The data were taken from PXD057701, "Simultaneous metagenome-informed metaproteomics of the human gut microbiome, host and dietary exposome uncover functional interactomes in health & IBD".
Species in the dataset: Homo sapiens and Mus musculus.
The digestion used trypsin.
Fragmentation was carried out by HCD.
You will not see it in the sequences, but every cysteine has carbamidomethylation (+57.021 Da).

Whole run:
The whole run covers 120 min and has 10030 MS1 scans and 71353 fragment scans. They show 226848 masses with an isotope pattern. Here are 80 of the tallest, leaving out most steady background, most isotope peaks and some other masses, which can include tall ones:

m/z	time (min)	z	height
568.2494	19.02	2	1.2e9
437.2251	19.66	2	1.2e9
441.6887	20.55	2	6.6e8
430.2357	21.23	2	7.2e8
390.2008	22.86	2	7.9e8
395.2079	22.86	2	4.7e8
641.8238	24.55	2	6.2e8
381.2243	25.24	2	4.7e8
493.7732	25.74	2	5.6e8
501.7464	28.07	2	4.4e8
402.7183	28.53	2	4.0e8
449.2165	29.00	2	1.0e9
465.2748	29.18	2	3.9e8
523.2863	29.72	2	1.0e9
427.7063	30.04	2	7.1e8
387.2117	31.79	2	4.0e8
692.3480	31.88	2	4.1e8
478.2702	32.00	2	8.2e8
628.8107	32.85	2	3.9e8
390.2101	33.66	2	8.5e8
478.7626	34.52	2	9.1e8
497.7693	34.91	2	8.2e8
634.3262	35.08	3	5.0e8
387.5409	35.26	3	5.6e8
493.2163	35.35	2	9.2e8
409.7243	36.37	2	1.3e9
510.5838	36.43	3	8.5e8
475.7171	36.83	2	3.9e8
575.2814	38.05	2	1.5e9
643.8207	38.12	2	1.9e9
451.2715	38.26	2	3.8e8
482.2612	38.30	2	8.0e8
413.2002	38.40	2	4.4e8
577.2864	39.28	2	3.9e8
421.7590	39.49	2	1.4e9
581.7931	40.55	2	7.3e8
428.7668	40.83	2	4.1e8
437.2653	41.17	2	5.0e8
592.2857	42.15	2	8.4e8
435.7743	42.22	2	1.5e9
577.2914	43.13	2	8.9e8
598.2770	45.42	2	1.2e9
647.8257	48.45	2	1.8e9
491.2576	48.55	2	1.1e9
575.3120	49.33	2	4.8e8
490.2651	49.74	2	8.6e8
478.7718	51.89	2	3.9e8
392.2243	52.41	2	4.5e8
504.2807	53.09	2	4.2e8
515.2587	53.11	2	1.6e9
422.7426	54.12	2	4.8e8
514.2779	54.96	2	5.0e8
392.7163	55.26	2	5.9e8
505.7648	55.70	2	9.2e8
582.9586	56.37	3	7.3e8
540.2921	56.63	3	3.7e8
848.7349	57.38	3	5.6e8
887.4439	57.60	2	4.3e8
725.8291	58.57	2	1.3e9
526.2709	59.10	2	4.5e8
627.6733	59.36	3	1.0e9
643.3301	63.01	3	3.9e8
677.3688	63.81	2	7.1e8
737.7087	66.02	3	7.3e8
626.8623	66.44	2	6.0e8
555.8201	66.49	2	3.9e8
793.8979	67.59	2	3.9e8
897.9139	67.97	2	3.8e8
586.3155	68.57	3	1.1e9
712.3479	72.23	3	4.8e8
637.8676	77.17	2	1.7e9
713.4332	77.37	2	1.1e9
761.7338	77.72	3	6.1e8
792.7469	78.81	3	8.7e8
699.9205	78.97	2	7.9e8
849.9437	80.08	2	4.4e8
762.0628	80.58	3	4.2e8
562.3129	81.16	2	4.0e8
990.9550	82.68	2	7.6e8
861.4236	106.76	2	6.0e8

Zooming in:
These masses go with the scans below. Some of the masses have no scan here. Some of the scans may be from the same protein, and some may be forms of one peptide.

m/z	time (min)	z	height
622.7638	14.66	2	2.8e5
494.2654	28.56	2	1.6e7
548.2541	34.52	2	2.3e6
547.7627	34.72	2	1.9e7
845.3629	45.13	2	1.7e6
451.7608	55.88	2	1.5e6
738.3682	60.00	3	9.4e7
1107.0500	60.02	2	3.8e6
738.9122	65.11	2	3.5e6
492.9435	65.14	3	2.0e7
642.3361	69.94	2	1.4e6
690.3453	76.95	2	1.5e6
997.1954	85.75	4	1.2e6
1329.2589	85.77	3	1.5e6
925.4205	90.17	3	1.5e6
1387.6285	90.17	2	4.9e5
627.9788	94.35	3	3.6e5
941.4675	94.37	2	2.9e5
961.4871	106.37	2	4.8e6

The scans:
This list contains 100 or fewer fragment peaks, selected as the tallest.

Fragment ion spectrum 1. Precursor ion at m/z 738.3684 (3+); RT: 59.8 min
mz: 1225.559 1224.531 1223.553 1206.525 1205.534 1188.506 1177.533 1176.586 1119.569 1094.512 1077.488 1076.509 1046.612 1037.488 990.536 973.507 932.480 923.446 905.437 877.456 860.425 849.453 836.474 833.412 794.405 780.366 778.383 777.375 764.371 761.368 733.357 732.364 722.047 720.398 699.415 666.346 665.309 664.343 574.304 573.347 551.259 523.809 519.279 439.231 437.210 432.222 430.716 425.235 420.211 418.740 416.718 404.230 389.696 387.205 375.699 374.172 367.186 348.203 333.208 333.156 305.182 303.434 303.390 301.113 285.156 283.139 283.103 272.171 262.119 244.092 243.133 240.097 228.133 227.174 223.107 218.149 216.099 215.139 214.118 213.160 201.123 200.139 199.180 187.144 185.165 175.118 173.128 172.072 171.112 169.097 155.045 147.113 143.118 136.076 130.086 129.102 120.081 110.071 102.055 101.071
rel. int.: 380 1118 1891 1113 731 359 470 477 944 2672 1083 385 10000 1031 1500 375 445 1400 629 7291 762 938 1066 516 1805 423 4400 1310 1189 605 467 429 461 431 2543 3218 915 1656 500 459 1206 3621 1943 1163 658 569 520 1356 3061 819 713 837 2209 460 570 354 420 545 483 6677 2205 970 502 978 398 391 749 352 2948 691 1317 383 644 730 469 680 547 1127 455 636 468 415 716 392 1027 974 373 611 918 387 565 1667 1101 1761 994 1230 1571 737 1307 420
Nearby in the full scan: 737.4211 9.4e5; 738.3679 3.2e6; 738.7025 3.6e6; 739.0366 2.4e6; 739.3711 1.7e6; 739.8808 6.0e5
Peaks accounted for: 101.071 Q immonium | 102.055 E immonium | 110.071 H immonium | 120.081 F immonium | 129.102 y1-H2O | 130.086 y1-NH3 | 143.118 a2 | 147.113 y1 | 171.112 b2 | 172.072 GN internal | 185.165 VL-CO internal | 200.139 y2-H2O | 201.123 y2-NH3 | 213.160 VL internal | 214.118 NV internal | 215.139 LE-CO internal | 216.099 NE-CO internal | 218.149 y2 | 228.133 NI internal | 243.133 LE internal | 244.092 NE internal | 283.103 EGN-H2O internal | 301.113 EGN internal | 305.182 y3 | 389.696 b7 2+ | 420.211 y4 | 430.716 b8-NH3 2+ | 437.210 b4 | 439.231 b8 2+ | 519.279 y5 | 551.259 b5 | 664.343 b6 | 666.346 y6 | 732.364 precursor-H2O 3+ | 777.375 y7-NH3 | 778.383 b7 | 794.405 y7 | 849.453 a8 | 860.425 b8-NH3 | 877.456 b8 | 905.437 y8-H2O | 923.446 y8 | 973.507 b9-NH3 | 990.536 b9 | 1037.488 y9 | 1076.509 y10-H2O | 1077.488 y10-NH3 | 1094.512 y10 | 1119.569 b10 | 1205.534 y11-H2O | 1206.525 y11-NH3 | 1223.553 y11
Leading candidate: LGEHNINVLEGNEQFVDSAK
How sure: almost certain, 99%
Alternatives: nothing close
Protein: Anionic trypsin-2 (Prss2, P07146, Mus musculus)

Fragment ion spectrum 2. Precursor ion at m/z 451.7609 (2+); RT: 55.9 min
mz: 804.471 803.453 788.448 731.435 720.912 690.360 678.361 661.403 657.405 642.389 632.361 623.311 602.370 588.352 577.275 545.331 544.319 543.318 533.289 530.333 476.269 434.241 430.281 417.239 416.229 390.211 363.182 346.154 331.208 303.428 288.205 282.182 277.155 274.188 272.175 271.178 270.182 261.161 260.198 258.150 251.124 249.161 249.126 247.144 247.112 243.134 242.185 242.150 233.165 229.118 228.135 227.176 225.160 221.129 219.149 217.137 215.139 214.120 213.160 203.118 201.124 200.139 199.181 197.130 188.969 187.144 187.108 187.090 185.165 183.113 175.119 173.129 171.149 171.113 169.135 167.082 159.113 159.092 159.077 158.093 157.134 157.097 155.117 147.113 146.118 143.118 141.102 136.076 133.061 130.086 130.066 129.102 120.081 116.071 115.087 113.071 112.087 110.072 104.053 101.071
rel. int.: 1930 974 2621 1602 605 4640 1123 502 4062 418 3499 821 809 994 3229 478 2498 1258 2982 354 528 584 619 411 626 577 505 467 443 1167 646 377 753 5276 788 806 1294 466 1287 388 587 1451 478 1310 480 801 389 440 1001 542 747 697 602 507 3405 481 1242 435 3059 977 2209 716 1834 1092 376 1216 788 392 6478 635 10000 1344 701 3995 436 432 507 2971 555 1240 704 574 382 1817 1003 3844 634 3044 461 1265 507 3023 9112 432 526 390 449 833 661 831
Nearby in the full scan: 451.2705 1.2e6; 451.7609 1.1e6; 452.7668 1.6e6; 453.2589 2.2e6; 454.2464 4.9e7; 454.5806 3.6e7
Peaks accounted for: 112.087 R-NH3 immonium | 158.093 y1-NH3 | 175.119 y1 | 185.165 a2 | 213.160 b2 | 271.178 y2-NH3 | 288.205 y2 | 417.239 y3 | 530.333 y4 | 690.360 y5 | 803.453 y6
Leading candidate: VLCLEIR
How sure: almost certain, 98%
Alternatives: nothing close
Protein: Tetratricopeptide repeat protein 21B (Ttc21b, Q0HA38, Mus musculus)

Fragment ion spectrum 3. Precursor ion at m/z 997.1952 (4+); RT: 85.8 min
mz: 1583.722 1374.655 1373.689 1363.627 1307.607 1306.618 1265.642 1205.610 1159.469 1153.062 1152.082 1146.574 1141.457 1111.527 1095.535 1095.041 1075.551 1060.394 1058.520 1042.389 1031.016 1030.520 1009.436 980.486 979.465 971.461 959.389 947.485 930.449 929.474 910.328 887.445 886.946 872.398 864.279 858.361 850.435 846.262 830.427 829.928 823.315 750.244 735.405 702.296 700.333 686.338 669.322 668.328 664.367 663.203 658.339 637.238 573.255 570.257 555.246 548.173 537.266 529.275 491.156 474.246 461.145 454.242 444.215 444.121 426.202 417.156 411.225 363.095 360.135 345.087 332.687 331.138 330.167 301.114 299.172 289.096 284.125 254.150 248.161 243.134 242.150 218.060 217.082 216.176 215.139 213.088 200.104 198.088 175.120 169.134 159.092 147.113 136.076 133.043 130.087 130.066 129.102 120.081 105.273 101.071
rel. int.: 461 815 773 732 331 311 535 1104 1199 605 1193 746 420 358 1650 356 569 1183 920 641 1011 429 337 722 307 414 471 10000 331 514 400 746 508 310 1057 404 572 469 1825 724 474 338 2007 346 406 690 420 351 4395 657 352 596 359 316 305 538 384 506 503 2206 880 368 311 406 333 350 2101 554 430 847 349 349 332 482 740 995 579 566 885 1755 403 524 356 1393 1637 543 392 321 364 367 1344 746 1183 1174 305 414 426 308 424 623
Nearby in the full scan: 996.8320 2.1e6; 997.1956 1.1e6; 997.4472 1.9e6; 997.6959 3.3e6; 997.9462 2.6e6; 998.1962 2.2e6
Peaks accounted for: 101.071 Q immonium | 129.102 y1-H2O | 130.087 y1-NH3 | 133.043 C(cam) immonium | 136.076 Y immonium | 147.113 y1 | 159.092 W immonium | 200.104 AQ internal | 213.088 PD internal | 218.060 GC internal | 242.150 LQ internal | 248.161 y2 | 254.150 GPV internal | 284.125 PDA internal | 289.096 CQ internal | 299.172 LQG internal | 301.114 QGD internal | 331.138 SWG internal | 332.687 y6 2+ | 345.087 b3-H2O | 360.135 CAQ internal | 363.095 b3 | 411.225 y3 | 417.156 GCAQ internal | 461.145 CQGD internal | 474.246 y9 2+ | 491.156 b4 | 529.275 y10-H2O 2+ | 537.266 PDAPGV internal | 548.173 b5 | 663.203 b6 | 664.367 y6 | 735.405 y7 | 750.244 b7 | 846.262 b9-H2O | 850.435 y8 | 864.279 b9 | 929.474 y9-H2O | 930.449 y9-NH3 | 947.485 y9 | 1042.389 b11-H2O | 1058.520 y10-NH3 | 1060.394 b11 | 1075.551 y10 | 1141.457 b12-H2O | 1146.574 y11 | 1159.469 b12 | 1306.618 y12 | 1363.627 y13 | 1583.722 y15
Leading candidate: DSCQGDSGGPVVCNGELQGIVSWGYGCAQPDAPGVYTK
How sure: almost certain, 99%
Alternatives: nothing close
Protein: Anionic trypsin-2 (Prss2, P07146, Mus musculus)
Another precursor seems to contribute: IESEGGLIETWNPNNKPFQCAGVALSR, charge 3, m/z 996.50; its peaks: 175.120 y1 | 243.134 b2 | 330.167 b3 | 573.255 b6 | 686.338 b7 | 1205.610 y11

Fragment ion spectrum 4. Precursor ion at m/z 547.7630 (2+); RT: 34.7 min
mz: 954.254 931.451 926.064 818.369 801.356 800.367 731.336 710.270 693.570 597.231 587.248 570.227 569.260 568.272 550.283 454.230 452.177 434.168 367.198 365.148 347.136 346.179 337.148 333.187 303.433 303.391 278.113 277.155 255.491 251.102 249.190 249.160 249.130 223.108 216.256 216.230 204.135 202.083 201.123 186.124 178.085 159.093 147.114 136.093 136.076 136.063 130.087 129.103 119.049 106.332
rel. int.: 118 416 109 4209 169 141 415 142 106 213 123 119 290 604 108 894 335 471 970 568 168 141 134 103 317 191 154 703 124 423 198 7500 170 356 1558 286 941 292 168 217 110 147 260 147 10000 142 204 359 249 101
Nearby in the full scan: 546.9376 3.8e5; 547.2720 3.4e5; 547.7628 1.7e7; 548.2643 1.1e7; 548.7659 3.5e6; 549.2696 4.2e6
Peaks accounted for: 129.103 y1-H2O | 130.087 y1-NH3 | 136.076 Y immonium | 147.114 y1 | 186.124 y2-H2O | 201.123 IS internal | 202.083 NS internal | 204.135 y2 | 223.108 SY-CO internal | 249.160 a2 | 251.102 SY internal | 277.155 b2 | 278.113 YN internal | 346.179 b3-H2O | 347.136 SYN-H2O internal | 365.148 SYN internal | 367.198 y3 | 452.177 SYNS internal | 454.230 y4 | 568.272 y5 | 731.336 y6 | 818.369 y7 | 931.451 y8
Leading candidate: YISYNSYGK
How sure: almost certain, 99%
Alternatives: nothing close
Protein: Glutamyl aminopeptidase (Enpep, P16406, Mus musculus)

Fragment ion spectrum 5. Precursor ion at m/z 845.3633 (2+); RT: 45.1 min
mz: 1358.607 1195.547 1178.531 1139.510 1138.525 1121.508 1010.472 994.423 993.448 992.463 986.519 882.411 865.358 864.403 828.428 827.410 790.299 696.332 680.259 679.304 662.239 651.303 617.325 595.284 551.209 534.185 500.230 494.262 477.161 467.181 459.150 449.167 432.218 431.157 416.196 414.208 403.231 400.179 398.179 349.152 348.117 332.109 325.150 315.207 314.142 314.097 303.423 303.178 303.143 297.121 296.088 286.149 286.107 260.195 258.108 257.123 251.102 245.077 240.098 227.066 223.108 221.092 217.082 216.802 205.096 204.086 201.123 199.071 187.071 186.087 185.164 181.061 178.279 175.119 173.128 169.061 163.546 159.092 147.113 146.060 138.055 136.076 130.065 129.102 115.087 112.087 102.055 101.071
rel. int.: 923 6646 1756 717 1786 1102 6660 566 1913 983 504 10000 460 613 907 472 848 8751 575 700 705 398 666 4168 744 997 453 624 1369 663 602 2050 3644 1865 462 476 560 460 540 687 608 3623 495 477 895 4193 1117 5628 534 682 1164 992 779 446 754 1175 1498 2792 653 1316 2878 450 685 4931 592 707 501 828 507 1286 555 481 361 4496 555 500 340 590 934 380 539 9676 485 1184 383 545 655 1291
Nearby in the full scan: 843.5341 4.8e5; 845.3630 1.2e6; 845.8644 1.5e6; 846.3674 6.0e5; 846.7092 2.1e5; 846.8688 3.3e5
Peaks accounted for: 101.071 Q immonium | 102.055 a1 | 112.087 R-NH3 immonium | 136.076 Y immonium | 159.092 W immonium | 175.119 y1 | 186.087 GQ internal | 217.082 a2 | 221.092 YG internal | 223.108 SY-CO internal | 227.066 b2-H2O | 240.098 EQ-H2O internal | 245.077 b2 | 251.102 SY internal | 257.123 QQ internal | 258.108 EQ internal | 286.149 y2-NH3 | 303.178 y2 | 314.097 b3-H2O | 332.109 b3 | 349.152 YGQ internal | 414.208 y3-H2O | 416.196 QWT internal | 432.218 y3 | 477.161 b4-H2O | 500.230 GQQW internal | 534.185 b5-H2O | 595.284 y4 | 662.239 b6-H2O | 679.304 y5-NH3 | 680.259 b6 | 696.332 y5 | 790.299 b7-H2O | 864.403 y6-H2O | 882.411 y6 | 992.463 y7-H2O | 993.448 y7-NH3 | 1010.472 y7 | 1121.508 y8-NH3 | 1138.525 y8 | 1178.531 y9-NH3 | 1195.547 y9 | 1358.607 y10
Leading candidate: EDSYGQQWTYEQR
How sure: almost certain, 99%
Alternatives: nothing close
Protein: Sodium/potassium-transporting ATPase subunit alpha-1 (Atp1a1, Q8VDN2, Mus musculus) (or a close relative)

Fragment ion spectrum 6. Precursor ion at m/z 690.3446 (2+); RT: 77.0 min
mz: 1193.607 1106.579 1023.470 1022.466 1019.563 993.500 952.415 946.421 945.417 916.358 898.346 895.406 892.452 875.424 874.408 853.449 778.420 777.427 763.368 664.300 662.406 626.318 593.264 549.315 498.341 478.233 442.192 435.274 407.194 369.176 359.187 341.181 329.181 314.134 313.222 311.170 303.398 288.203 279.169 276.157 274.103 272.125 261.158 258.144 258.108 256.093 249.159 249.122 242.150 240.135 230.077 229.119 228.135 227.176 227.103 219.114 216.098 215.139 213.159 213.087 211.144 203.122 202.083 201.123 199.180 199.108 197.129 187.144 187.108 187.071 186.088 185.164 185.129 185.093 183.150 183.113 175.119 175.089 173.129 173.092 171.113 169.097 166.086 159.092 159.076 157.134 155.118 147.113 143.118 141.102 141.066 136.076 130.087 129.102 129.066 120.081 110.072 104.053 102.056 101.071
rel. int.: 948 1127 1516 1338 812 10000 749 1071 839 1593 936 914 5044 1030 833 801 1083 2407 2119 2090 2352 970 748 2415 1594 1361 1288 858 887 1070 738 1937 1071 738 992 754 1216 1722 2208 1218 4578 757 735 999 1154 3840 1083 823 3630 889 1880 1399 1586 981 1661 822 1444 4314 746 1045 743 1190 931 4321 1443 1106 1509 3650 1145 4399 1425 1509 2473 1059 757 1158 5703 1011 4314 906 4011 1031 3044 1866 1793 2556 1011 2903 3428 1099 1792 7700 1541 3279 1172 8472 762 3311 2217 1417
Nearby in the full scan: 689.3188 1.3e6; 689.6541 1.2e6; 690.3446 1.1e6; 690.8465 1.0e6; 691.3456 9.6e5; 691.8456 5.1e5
Peaks accounted for: 120.081 F immonium | 159.076 a2 | 175.119 y1 | 187.071 b2 | 256.093 b3-H2O | 274.103 b3 | 288.203 y2 | 369.176 b4-H2O | 435.274 y3 | 549.315 y4 | 777.427 y6 | 875.424 y7-NH3 | 892.452 y7 | 945.417 b9 | 993.500 y8 | 1106.579 y9 | 1193.607 y10
Leading candidate: ADSLTDDINFLR
How sure: almost certain, 99%
Alternatives: nothing close
Protein: Keratin, type II cytoskeletal 6A (Krt6a, P50446, Mus musculus) (or a close relative)

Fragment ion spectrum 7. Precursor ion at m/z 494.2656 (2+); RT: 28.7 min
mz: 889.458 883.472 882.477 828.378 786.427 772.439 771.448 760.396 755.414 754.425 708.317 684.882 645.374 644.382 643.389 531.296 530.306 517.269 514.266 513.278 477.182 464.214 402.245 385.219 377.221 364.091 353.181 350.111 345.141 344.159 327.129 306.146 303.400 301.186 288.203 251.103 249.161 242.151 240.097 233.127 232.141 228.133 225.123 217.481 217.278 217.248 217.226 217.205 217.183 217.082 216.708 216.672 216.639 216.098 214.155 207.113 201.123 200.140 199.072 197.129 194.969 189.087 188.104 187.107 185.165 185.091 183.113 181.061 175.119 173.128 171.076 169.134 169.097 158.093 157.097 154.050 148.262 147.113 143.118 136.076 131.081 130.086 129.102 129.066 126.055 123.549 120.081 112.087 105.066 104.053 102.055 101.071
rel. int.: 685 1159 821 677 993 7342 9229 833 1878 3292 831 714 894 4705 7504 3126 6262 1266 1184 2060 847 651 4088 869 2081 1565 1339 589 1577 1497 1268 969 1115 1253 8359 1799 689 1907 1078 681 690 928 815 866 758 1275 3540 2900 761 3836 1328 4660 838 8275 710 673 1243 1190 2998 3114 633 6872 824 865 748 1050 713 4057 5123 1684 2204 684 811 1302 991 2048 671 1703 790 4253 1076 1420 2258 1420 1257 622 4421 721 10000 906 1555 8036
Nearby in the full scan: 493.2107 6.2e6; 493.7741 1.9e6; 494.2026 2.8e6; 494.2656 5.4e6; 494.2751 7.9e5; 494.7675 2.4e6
Peaks accounted for: 101.071 Q immonium | 102.055 E immonium | 112.087 R-NH3 immonium | 158.093 y1-NH3 | 175.119 y1 | 188.104 a2 | 199.072 b2-NH3 | 216.098 b2 | 288.203 y2 | 327.129 b3-NH3 | 344.159 b3 | 385.219 y3-NH3 | 402.245 y3 | 513.278 y4-H2O | 514.266 y4-NH3 | 531.296 y4 | 644.382 y5 | 754.425 y6-H2O | 755.414 y6-NH3 | 772.439 y6 | 882.477 y7-H2O | 883.472 y7-NH3
Leading candidate: SQQIENIR
How sure: almost certain, 99%
Alternatives: nothing close
Protein: Collagen alpha-1(I) chain (Col1a1, P11087, Mus musculus)

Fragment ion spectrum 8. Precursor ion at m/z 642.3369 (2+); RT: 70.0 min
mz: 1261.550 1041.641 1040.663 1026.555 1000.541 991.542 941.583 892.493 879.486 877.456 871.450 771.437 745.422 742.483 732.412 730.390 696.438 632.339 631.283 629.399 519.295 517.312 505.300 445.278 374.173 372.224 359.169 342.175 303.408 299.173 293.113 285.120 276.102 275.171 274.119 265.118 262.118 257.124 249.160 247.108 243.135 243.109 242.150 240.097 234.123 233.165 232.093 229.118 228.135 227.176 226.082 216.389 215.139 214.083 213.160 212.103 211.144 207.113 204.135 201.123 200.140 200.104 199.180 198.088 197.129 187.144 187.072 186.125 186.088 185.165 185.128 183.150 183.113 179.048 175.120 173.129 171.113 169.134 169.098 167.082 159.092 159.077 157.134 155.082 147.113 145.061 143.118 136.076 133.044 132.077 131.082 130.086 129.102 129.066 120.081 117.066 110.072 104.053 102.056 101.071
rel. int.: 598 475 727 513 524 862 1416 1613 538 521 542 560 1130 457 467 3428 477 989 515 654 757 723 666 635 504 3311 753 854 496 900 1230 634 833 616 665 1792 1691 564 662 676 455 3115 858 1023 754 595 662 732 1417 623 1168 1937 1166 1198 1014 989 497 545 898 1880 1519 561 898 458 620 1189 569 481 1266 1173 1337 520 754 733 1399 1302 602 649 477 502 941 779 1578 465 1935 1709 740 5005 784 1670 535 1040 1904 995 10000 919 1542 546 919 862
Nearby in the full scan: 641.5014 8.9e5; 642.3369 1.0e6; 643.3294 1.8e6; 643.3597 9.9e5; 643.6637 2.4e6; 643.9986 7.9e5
Peaks accounted for: 101.071 Q immonium | 102.056 a1 | 120.081 F immonium | 129.102 y1-H2O | 130.086 y1-NH3 | 147.113 y1 | 240.097 b2-H2O | 505.300 y5 | 732.412 y7 | 879.486 y8 | 1026.555 y9
Leading candidate: EQFFNLGTSIK
How sure: more likely than not, 80%
Alternatives: nothing close
Protein: 3 beta-hydroxysteroid dehydrogenase/Delta 5-->4-isomerase type 3 (Hsd3b3, P26150, Mus musculus), if the peptide is right

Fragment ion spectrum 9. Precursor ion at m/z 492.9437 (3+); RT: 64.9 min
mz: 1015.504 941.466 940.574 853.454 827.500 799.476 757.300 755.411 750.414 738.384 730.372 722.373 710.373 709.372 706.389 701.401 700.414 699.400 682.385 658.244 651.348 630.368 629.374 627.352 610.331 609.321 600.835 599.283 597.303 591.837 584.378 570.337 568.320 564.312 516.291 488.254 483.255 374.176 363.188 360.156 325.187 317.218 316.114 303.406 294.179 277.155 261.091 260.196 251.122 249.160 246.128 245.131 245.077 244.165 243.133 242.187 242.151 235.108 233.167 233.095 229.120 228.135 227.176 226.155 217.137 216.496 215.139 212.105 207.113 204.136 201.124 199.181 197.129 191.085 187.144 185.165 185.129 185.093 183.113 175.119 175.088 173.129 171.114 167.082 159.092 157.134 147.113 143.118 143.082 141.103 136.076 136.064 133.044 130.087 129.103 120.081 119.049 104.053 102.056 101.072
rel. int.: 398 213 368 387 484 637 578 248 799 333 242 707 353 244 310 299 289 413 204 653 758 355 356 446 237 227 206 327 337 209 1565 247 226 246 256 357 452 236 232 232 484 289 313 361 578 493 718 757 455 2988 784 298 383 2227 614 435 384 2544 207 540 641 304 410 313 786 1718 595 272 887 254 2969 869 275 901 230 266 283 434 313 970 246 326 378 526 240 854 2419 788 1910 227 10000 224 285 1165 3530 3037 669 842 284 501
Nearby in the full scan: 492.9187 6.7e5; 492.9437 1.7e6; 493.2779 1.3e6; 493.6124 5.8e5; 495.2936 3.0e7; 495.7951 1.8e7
Peaks accounted for: 102.056 E immonium | 104.053 M immonium | 129.103 y1-H2O | 130.087 y1-NH3 | 136.076 Y immonium | 147.113 y1 | 187.144 y3 2+ | 242.187 y2-H2O | 244.165 y4 2+ | 249.160 a2 | 260.196 y2 | 277.155 b2 | 325.187 PNI internal | 374.176 LEM internal | 488.254 MLKD internal | 584.378 y5 | 591.837 y10-H2O 2+ | 600.835 y10 2+ | 609.321 b10 2+ | 682.385 y6-NH3 | 699.400 y6 | 827.500 y7 | 940.574 y8
Leading candidate: YLEMLKDPNIIK
How sure: almost certain, 99%
Alternatives: nothing close
Protein: Glutamyl aminopeptidase (Enpep, P16406, Mus musculus)
Another precursor seems to contribute: ALGILNLNR, charge 2, m/z 492.30; its peaks: 175.119 y1 | 185.129 b2 | 242.151 b3 | 516.291 y4 | 629.374 y5 | 799.476 y7

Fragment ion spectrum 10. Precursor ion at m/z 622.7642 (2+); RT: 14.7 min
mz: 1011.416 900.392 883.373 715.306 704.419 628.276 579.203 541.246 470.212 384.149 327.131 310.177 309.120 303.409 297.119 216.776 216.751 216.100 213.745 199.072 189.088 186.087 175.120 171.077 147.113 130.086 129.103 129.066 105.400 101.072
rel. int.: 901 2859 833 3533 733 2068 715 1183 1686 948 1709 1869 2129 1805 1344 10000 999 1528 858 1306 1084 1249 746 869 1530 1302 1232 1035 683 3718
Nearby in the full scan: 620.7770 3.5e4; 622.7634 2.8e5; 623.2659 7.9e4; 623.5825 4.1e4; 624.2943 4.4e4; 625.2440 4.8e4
Peaks accounted for: 101.072 Q immonium | 129.103 y1-H2O | 130.086 y1-NH3 | 147.113 y1 | 186.087 QG internal | 189.088 a2 | 199.072 b2-H2O | 216.100 SQ internal | 310.177 y2 | 327.131 b3-H2O | 384.149 b4-H2O | 470.212 y3 | 541.246 y4 | 628.276 y5 | 715.306 y6 | 883.373 y8-NH3 | 900.392 y8 | 1011.416 y9-NH3
Leading candidate: ESQGQSSACYK
How sure: almost certain, 99%
Alternatives: nothing close
Protein: Selenoprotein P (Selenop, P70274, Mus musculus)

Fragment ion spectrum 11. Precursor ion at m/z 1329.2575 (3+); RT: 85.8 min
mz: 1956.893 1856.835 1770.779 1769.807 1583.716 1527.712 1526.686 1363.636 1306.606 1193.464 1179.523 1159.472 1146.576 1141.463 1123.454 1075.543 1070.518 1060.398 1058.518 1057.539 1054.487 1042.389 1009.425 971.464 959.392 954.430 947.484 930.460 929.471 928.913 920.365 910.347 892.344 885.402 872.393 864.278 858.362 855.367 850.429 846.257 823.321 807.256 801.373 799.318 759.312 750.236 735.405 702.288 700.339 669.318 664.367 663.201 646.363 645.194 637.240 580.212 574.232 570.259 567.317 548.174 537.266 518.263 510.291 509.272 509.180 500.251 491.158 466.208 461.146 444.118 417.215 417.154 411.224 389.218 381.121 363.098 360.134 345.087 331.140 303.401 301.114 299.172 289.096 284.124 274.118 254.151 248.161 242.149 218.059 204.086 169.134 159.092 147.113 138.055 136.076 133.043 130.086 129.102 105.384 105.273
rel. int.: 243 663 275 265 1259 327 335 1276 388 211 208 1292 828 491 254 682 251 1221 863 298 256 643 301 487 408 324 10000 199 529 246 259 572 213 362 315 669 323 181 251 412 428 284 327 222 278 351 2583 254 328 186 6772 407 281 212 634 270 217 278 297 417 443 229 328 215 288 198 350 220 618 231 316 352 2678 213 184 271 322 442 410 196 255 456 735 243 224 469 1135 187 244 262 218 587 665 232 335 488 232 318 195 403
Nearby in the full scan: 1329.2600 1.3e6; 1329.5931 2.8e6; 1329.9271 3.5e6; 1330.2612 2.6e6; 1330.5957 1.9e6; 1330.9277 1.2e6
The same neutral mass as scan 3, at another charge and at about the same time. Shared peaks include scan 3's y7, y8, y9, y10, y11, y12, y13 and y15.
Peaks accounted for: 129.102 y1-H2O | 130.086 y1-NH3 | 133.043 C(cam) immonium | 136.076 Y immonium | 147.113 y1 | 159.092 W immonium | 218.059 GC internal | 242.149 LQ internal | 248.161 y2 | 254.151 GPV internal | 274.118 SW internal | 284.124 PDA internal | 289.096 CQ internal | 299.172 LQG internal | 301.114 QGD internal | 331.140 SWG internal | 345.087 b3-H2O | 360.134 CAQ internal | 363.098 b3 | 381.121 YGC internal | 411.224 y3 | 417.154 GCAQ internal | 417.215 PGVY internal | 461.146 CQGD internal | 491.158 b4 | 510.291 y4 | 518.263 PGVYT internal | 537.266 PDAPGV internal | 548.174 b5 | 567.317 y5 | 645.194 b6-H2O | 646.363 y6-H2O | 663.201 b6 | 664.367 y6 | 735.405 y7 | 750.236 b7 | 807.256 b8 | 846.257 b9-H2O | 850.429 y8 | 864.278 b9 | 885.402 y16 2+ | 928.913 y17 2+ | 929.471 y9-H2O | 930.460 y9-NH3 | 947.484 y9 | 1042.389 b11-H2O | 1054.487 y20-H2O 2+ | 1057.539 y10-H2O | 1058.518 y10-NH3 | 1060.398 b11 | 1075.543 y10 | 1141.463 b12-H2O | 1146.576 y11 | 1159.472 b12 | 1306.606 y12 | 1363.636 y13 | 1526.686 y14 | 1583.716 y15 | 1769.807 y16 | 1856.835 y17
Leading candidate: DSCQGDSGGPVVCNGELQGIVSWGYGCAQPDAPGVYTK
How sure: almost certain, 99%
Alternatives: nothing close
Protein: Anionic trypsin-2 (Prss2, P07146, Mus musculus)

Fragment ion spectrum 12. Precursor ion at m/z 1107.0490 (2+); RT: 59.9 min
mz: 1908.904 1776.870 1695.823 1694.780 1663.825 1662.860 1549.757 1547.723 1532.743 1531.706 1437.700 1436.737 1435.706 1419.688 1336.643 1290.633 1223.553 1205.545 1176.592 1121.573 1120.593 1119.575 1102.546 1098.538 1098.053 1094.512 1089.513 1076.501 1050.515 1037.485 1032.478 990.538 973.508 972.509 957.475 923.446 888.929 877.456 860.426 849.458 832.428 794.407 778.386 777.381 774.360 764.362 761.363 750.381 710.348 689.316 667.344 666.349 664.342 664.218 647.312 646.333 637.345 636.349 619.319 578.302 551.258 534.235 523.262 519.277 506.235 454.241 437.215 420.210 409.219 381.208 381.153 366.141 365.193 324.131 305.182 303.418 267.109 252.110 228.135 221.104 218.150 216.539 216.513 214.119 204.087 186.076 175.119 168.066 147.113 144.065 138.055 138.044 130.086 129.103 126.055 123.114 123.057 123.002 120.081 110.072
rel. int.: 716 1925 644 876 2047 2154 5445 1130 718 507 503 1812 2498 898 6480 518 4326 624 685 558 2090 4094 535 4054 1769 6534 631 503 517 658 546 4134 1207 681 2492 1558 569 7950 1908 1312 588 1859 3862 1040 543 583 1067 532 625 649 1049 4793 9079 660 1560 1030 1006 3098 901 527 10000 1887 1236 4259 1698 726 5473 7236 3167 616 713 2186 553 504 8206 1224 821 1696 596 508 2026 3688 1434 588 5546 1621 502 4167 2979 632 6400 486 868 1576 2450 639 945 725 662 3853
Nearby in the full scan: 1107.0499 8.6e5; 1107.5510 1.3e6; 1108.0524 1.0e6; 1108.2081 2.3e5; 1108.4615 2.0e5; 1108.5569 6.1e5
Same neutral mass as scan 1, at another charge and at about the same time. Shared peaks include scan 1's y4, y5, y6, y7, y8, y9, y10 and y11.
Peaks accounted for: 110.072 H immonium | 120.081 F immonium | 129.103 y1-H2O | 130.086 y1-NH3 | 147.113 y1 | 214.119 NV internal | 218.150 y2 | 228.135 NI internal | 252.110 HN internal | 267.109 EH internal | 305.182 y3 | 324.131 GEH internal | 365.193 HNI internal | 381.153 EHN internal | 409.219 a4 | 420.210 y4 | 437.215 b4 | 519.277 y5 | 523.262 a5 | 534.235 b5-NH3 | 551.258 b5 | 636.349 a6 | 646.333 b6-H2O | 647.312 b6-NH3 | 664.342 b6 | 666.349 y6 | 710.348 b13 2+ | 761.363 b7-NH3 | 777.381 y7-NH3 | 778.386 b7 | 794.407 y7 | 849.458 a8 | 860.426 b8-NH3 | 877.456 b8 | 888.929 y16 2+ | 923.446 y8 | 957.475 y17 2+ | 973.508 b9-NH3 | 990.538 b9 | 1037.485 y9 | 1050.515 y19 2+ | 1076.501 y10-H2O | 1094.512 y10 | 1098.053 precursor-H2O 2+ | 1098.538 precursor-NH3 2+ | 1102.546 b10-NH3 | 1119.575 b10 | 1176.592 b11 | 1205.545 y11-H2O | 1223.553 y11 | 1290.633 b12 | 1336.643 y12 | 1419.688 b13 | 1435.706 y13 | 1532.743 y14-NH3 | 1547.723 b14 | 1549.757 y14 | 1776.870 y16 | 1908.904 b17
Leading candidate: LGEHNINVLEGNEQFVDSAK
How sure: almost certain, 99%
Alternatives: nothing close
Protein: Anionic trypsin-2 (Prss2, P07146, Mus musculus)

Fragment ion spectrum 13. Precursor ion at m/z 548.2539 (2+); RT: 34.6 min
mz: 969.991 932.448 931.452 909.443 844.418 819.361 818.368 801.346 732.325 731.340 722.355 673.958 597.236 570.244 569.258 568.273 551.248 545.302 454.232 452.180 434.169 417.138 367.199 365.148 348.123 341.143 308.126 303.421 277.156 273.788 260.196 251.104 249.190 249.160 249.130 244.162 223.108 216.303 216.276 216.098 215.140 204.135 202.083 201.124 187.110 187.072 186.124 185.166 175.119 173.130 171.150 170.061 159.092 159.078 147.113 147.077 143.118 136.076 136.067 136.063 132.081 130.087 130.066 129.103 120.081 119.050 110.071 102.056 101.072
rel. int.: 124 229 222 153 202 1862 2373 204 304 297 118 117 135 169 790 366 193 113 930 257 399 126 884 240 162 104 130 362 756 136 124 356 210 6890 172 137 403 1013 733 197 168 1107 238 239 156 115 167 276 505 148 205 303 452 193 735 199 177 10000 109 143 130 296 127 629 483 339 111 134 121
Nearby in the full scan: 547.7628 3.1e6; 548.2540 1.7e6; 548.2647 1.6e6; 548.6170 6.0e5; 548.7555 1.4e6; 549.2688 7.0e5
Compared with scan 4, this peptide measures about 0.98 Da heavier. Recurring here: scan 4's b2, y1, y2, y3 and y4. Shifted by that mass: scan 4's y5 to 569.258, y6 to 732.325, y7 to 819.361, y8 to 932.448.
Peaks accounted for: 129.103 y1-H2O | 130.087 y1-NH3 | 136.076 Y immonium | 147.113 y1 | 173.130 IS-CO internal | 186.124 y2-H2O | 187.110 y2-NH3 | 201.124 IS internal | 204.135 y2 | 223.108 SY-CO internal | 249.160 a2 | 251.104 SY internal | 277.156 b2 | 308.126 SYG internal | 367.199 y3 | 454.232 y4 | 551.248 y5-H2O | 569.258 y5 | 732.325 y6 | 801.346 y7-H2O | 819.361 y7 | 932.448 y8
Leading candidate: YISYN(deam)SYGK
How sure: almost certain, 98%
Alternatives: nothing close
Protein: Glutamyl aminopeptidase (Enpep, P16406, Mus musculus)

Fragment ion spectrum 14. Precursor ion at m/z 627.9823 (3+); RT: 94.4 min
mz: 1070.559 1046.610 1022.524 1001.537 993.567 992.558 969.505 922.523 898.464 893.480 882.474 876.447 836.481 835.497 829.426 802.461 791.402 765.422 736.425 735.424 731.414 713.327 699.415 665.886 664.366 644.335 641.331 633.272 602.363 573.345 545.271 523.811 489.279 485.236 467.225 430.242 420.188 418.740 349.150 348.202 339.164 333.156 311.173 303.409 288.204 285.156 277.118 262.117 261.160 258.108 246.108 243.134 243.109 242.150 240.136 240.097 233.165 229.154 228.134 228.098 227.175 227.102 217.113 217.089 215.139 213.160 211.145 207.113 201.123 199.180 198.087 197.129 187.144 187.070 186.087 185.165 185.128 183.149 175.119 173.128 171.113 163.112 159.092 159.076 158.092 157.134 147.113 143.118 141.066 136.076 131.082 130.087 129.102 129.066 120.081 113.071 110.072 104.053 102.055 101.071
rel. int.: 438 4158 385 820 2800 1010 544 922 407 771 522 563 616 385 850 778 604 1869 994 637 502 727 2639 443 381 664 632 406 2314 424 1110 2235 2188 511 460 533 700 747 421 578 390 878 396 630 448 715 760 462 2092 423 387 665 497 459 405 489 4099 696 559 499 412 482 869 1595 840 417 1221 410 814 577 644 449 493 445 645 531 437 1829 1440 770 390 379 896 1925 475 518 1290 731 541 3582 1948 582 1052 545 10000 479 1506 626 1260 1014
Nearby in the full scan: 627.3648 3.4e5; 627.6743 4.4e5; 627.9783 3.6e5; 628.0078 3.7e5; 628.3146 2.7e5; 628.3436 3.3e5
Peaks accounted for: 101.071 a1 | 102.055 E immonium | 104.053 M immonium | 120.081 F immonium | 136.076 Y immonium | 158.092 y1-NH3 | 175.119 y1 | 243.109 b2 | 288.204 y2 | 339.164 b3-NH3 | 467.225 b4-H2O | 485.236 b4 | 489.279 y4 | 602.363 y5 | 633.272 PMFEQ internal | 713.327 b6 | 765.422 y6 | 876.447 y7-NH3 | 893.480 y7 | 1022.524 y8
Leading candidate: QNLEPMFEQYISNLR
How sure: highly likely, 90%
Alternatives: nothing close
Protein: Keratin, type II cytoskeletal 6A (Krt6a, P50446, Mus musculus) (or a close relative)

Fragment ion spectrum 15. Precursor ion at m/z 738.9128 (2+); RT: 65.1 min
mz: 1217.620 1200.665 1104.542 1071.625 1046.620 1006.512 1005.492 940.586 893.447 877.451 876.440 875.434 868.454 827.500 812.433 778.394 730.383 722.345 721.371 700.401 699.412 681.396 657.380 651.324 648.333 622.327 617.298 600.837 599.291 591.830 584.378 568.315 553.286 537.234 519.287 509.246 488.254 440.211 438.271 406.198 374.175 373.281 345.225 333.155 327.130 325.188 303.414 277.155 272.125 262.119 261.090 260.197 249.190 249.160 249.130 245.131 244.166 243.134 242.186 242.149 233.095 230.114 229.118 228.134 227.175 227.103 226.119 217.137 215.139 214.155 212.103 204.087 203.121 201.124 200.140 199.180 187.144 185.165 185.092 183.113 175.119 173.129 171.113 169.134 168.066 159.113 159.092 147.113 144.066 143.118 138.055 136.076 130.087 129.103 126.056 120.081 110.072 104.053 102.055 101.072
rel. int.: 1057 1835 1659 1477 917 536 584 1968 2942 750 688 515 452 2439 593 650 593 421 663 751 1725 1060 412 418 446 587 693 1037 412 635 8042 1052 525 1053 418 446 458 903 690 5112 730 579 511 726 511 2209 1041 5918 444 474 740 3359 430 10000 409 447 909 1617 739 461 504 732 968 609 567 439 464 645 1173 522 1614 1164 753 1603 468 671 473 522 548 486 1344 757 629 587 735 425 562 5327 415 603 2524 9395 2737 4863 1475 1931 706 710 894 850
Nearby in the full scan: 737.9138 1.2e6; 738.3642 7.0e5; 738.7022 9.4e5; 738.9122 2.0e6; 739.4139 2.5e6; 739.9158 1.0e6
Same neutral mass as scan 9, in a different charge state and at about the same time. Shared peaks include scan 9's b2, y1, y2, y5, y7, y8 and y10 2+.
Peaks accounted for: 102.055 E immonium | 104.053 M immonium | 129.103 y1-H2O | 130.087 y1-NH3 | 136.076 Y immonium | 147.113 y1 | 199.180 II-CO internal | 200.140 NI-CO internal | 212.103 PN internal | 215.139 LE-CO internal | 217.137 ML-CO internal | 227.175 II internal | 228.134 NI internal | 233.095 EM-CO internal | 242.186 y2-H2O | 243.134 LE internal | 245.131 ML internal | 249.160 a2 | 260.197 y2 | 261.090 EM internal | 277.155 b2 | 325.188 PNI internal | 327.130 DPN internal | 373.281 y3 | 374.175 LEM internal | 406.198 b3 | 438.271 PNII internal | 488.254 MLKD internal | 509.246 a4 | 537.234 b4 | 584.378 y5 | 591.830 y10-H2O 2+ | 600.837 y10 2+ | 657.380 y11 2+ | 681.396 y6-H2O | 827.500 y7 | 875.434 b7-H2O | 893.447 b7 | 940.586 y8 | 1071.625 y9 | 1104.542 b9 | 1200.665 y10 | 1217.620 b10
Leading candidate: YLEMLKDPNIIK
How sure: almost certain, 99%
Alternatives: nothing close
Protein: Glutamyl aminopeptidase (Enpep, P16406, Mus musculus)

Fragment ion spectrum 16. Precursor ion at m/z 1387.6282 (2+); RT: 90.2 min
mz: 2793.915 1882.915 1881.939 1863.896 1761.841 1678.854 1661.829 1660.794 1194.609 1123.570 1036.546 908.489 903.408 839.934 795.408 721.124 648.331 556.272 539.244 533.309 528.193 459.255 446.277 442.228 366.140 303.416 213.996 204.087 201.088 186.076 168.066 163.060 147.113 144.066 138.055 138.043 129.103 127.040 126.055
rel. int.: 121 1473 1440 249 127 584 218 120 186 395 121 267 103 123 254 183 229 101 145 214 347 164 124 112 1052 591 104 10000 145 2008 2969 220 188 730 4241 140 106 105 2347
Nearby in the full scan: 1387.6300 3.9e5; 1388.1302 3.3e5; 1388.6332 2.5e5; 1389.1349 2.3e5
Peaks accounted for: 129.103 y1-H2O | 138.055 ox HexNAc fragment | 144.066 ox HexNAc fragment | 147.113 y1 | 168.066 ox HexNAc-2H2O | 186.076 ox HexNAc-H2O | 201.088 b2 | 204.087 ox HexNAc | 366.140 ox HexHexNAc | 446.277 y3 | 528.193 ox Hex2HexNAc | 533.309 y4 | 539.244 b6-NH3 | 556.272 b6 | 648.331 y5 | 795.408 y6 | 839.934 Y0 2+ | 908.489 y7 | 1036.546 y8 | 1123.570 y9 | 1194.609 y10 | 1678.854 Y0 | 1881.939 Y1
Leading candidate: EALGN(HexNAc3Hex3)ASQLFDSWLK
How sure: highly likely, 90%
Alternatives: nothing close
Protein: Glutamyl aminopeptidase (Enpep, P16406, Mus musculus)

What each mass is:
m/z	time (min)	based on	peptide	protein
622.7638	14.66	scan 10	ESQGQSSACYK	Selenop
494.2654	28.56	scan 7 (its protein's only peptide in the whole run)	SQQIENIR	Col1a1 (rests on one peptide)
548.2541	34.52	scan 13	YISYN(deam)SYGK	Enpep
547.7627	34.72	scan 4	YISYNSYGK	Enpep
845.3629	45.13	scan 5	EDSYGQQWTYEQR	Atp1a1 (or a close relative)
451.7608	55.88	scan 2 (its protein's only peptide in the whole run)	VLCLEIR	Ttc21b (rests on one peptide)
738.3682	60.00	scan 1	LGEHNINVLEGNEQFVDSAK	Prss2
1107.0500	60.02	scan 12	LGEHNINVLEGNEQFVDSAK	Prss2
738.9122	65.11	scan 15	YLEMLKDPNIIK	Enpep
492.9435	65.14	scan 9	YLEMLKDPNIIK	Enpep
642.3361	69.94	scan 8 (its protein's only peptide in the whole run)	EQFFNLGTSIK (uncertain)	Hsd3b3, if the peptide is right (rests on one peptide)
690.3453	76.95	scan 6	ADSLTDDINFLR	Krt6a (or a close relative)
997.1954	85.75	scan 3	DSCQGDSGGPVVCNGELQGIVSWGYGCAQPDAPGVYTK	Prss2
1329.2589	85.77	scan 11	DSCQGDSGGPVVCNGELQGIVSWGYGCAQPDAPGVYTK	Prss2
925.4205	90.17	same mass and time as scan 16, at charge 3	EALGN(HexNAc3Hex3)ASQLFDSWLK	Enpep
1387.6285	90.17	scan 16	EALGN(HexNAc3Hex3)ASQLFDSWLK	Enpep
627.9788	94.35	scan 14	QNLEPMFEQYISNLR	Krt6a (or a close relative)
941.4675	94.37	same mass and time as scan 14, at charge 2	QNLEPMFEQYISNLR	Krt6a (or a close relative)
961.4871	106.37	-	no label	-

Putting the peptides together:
- Scans 1, 3, 11 and 12: 2 peptides of Anionic trypsin-2 (Prss2, P07146, Mus musculus). These scans cover residues 73-92 and 194-231 of its 246 residues.
- Scans 4, 9, 13, 15 and 16: 3 peptides of Glutamyl aminopeptidase (Enpep, P16406, Mus musculus). These scans cover residues 750-764, 826-837 and 847-855 of its 945 residues.
- Scans 6 and 14: 2 peptides of Keratin, type II cytoskeletal 6A (Krt6a, P50446, Mus musculus). These scans cover residues 197-211 and 277-288 of its 553 residues. 1 of the peptides could also come from a close relative.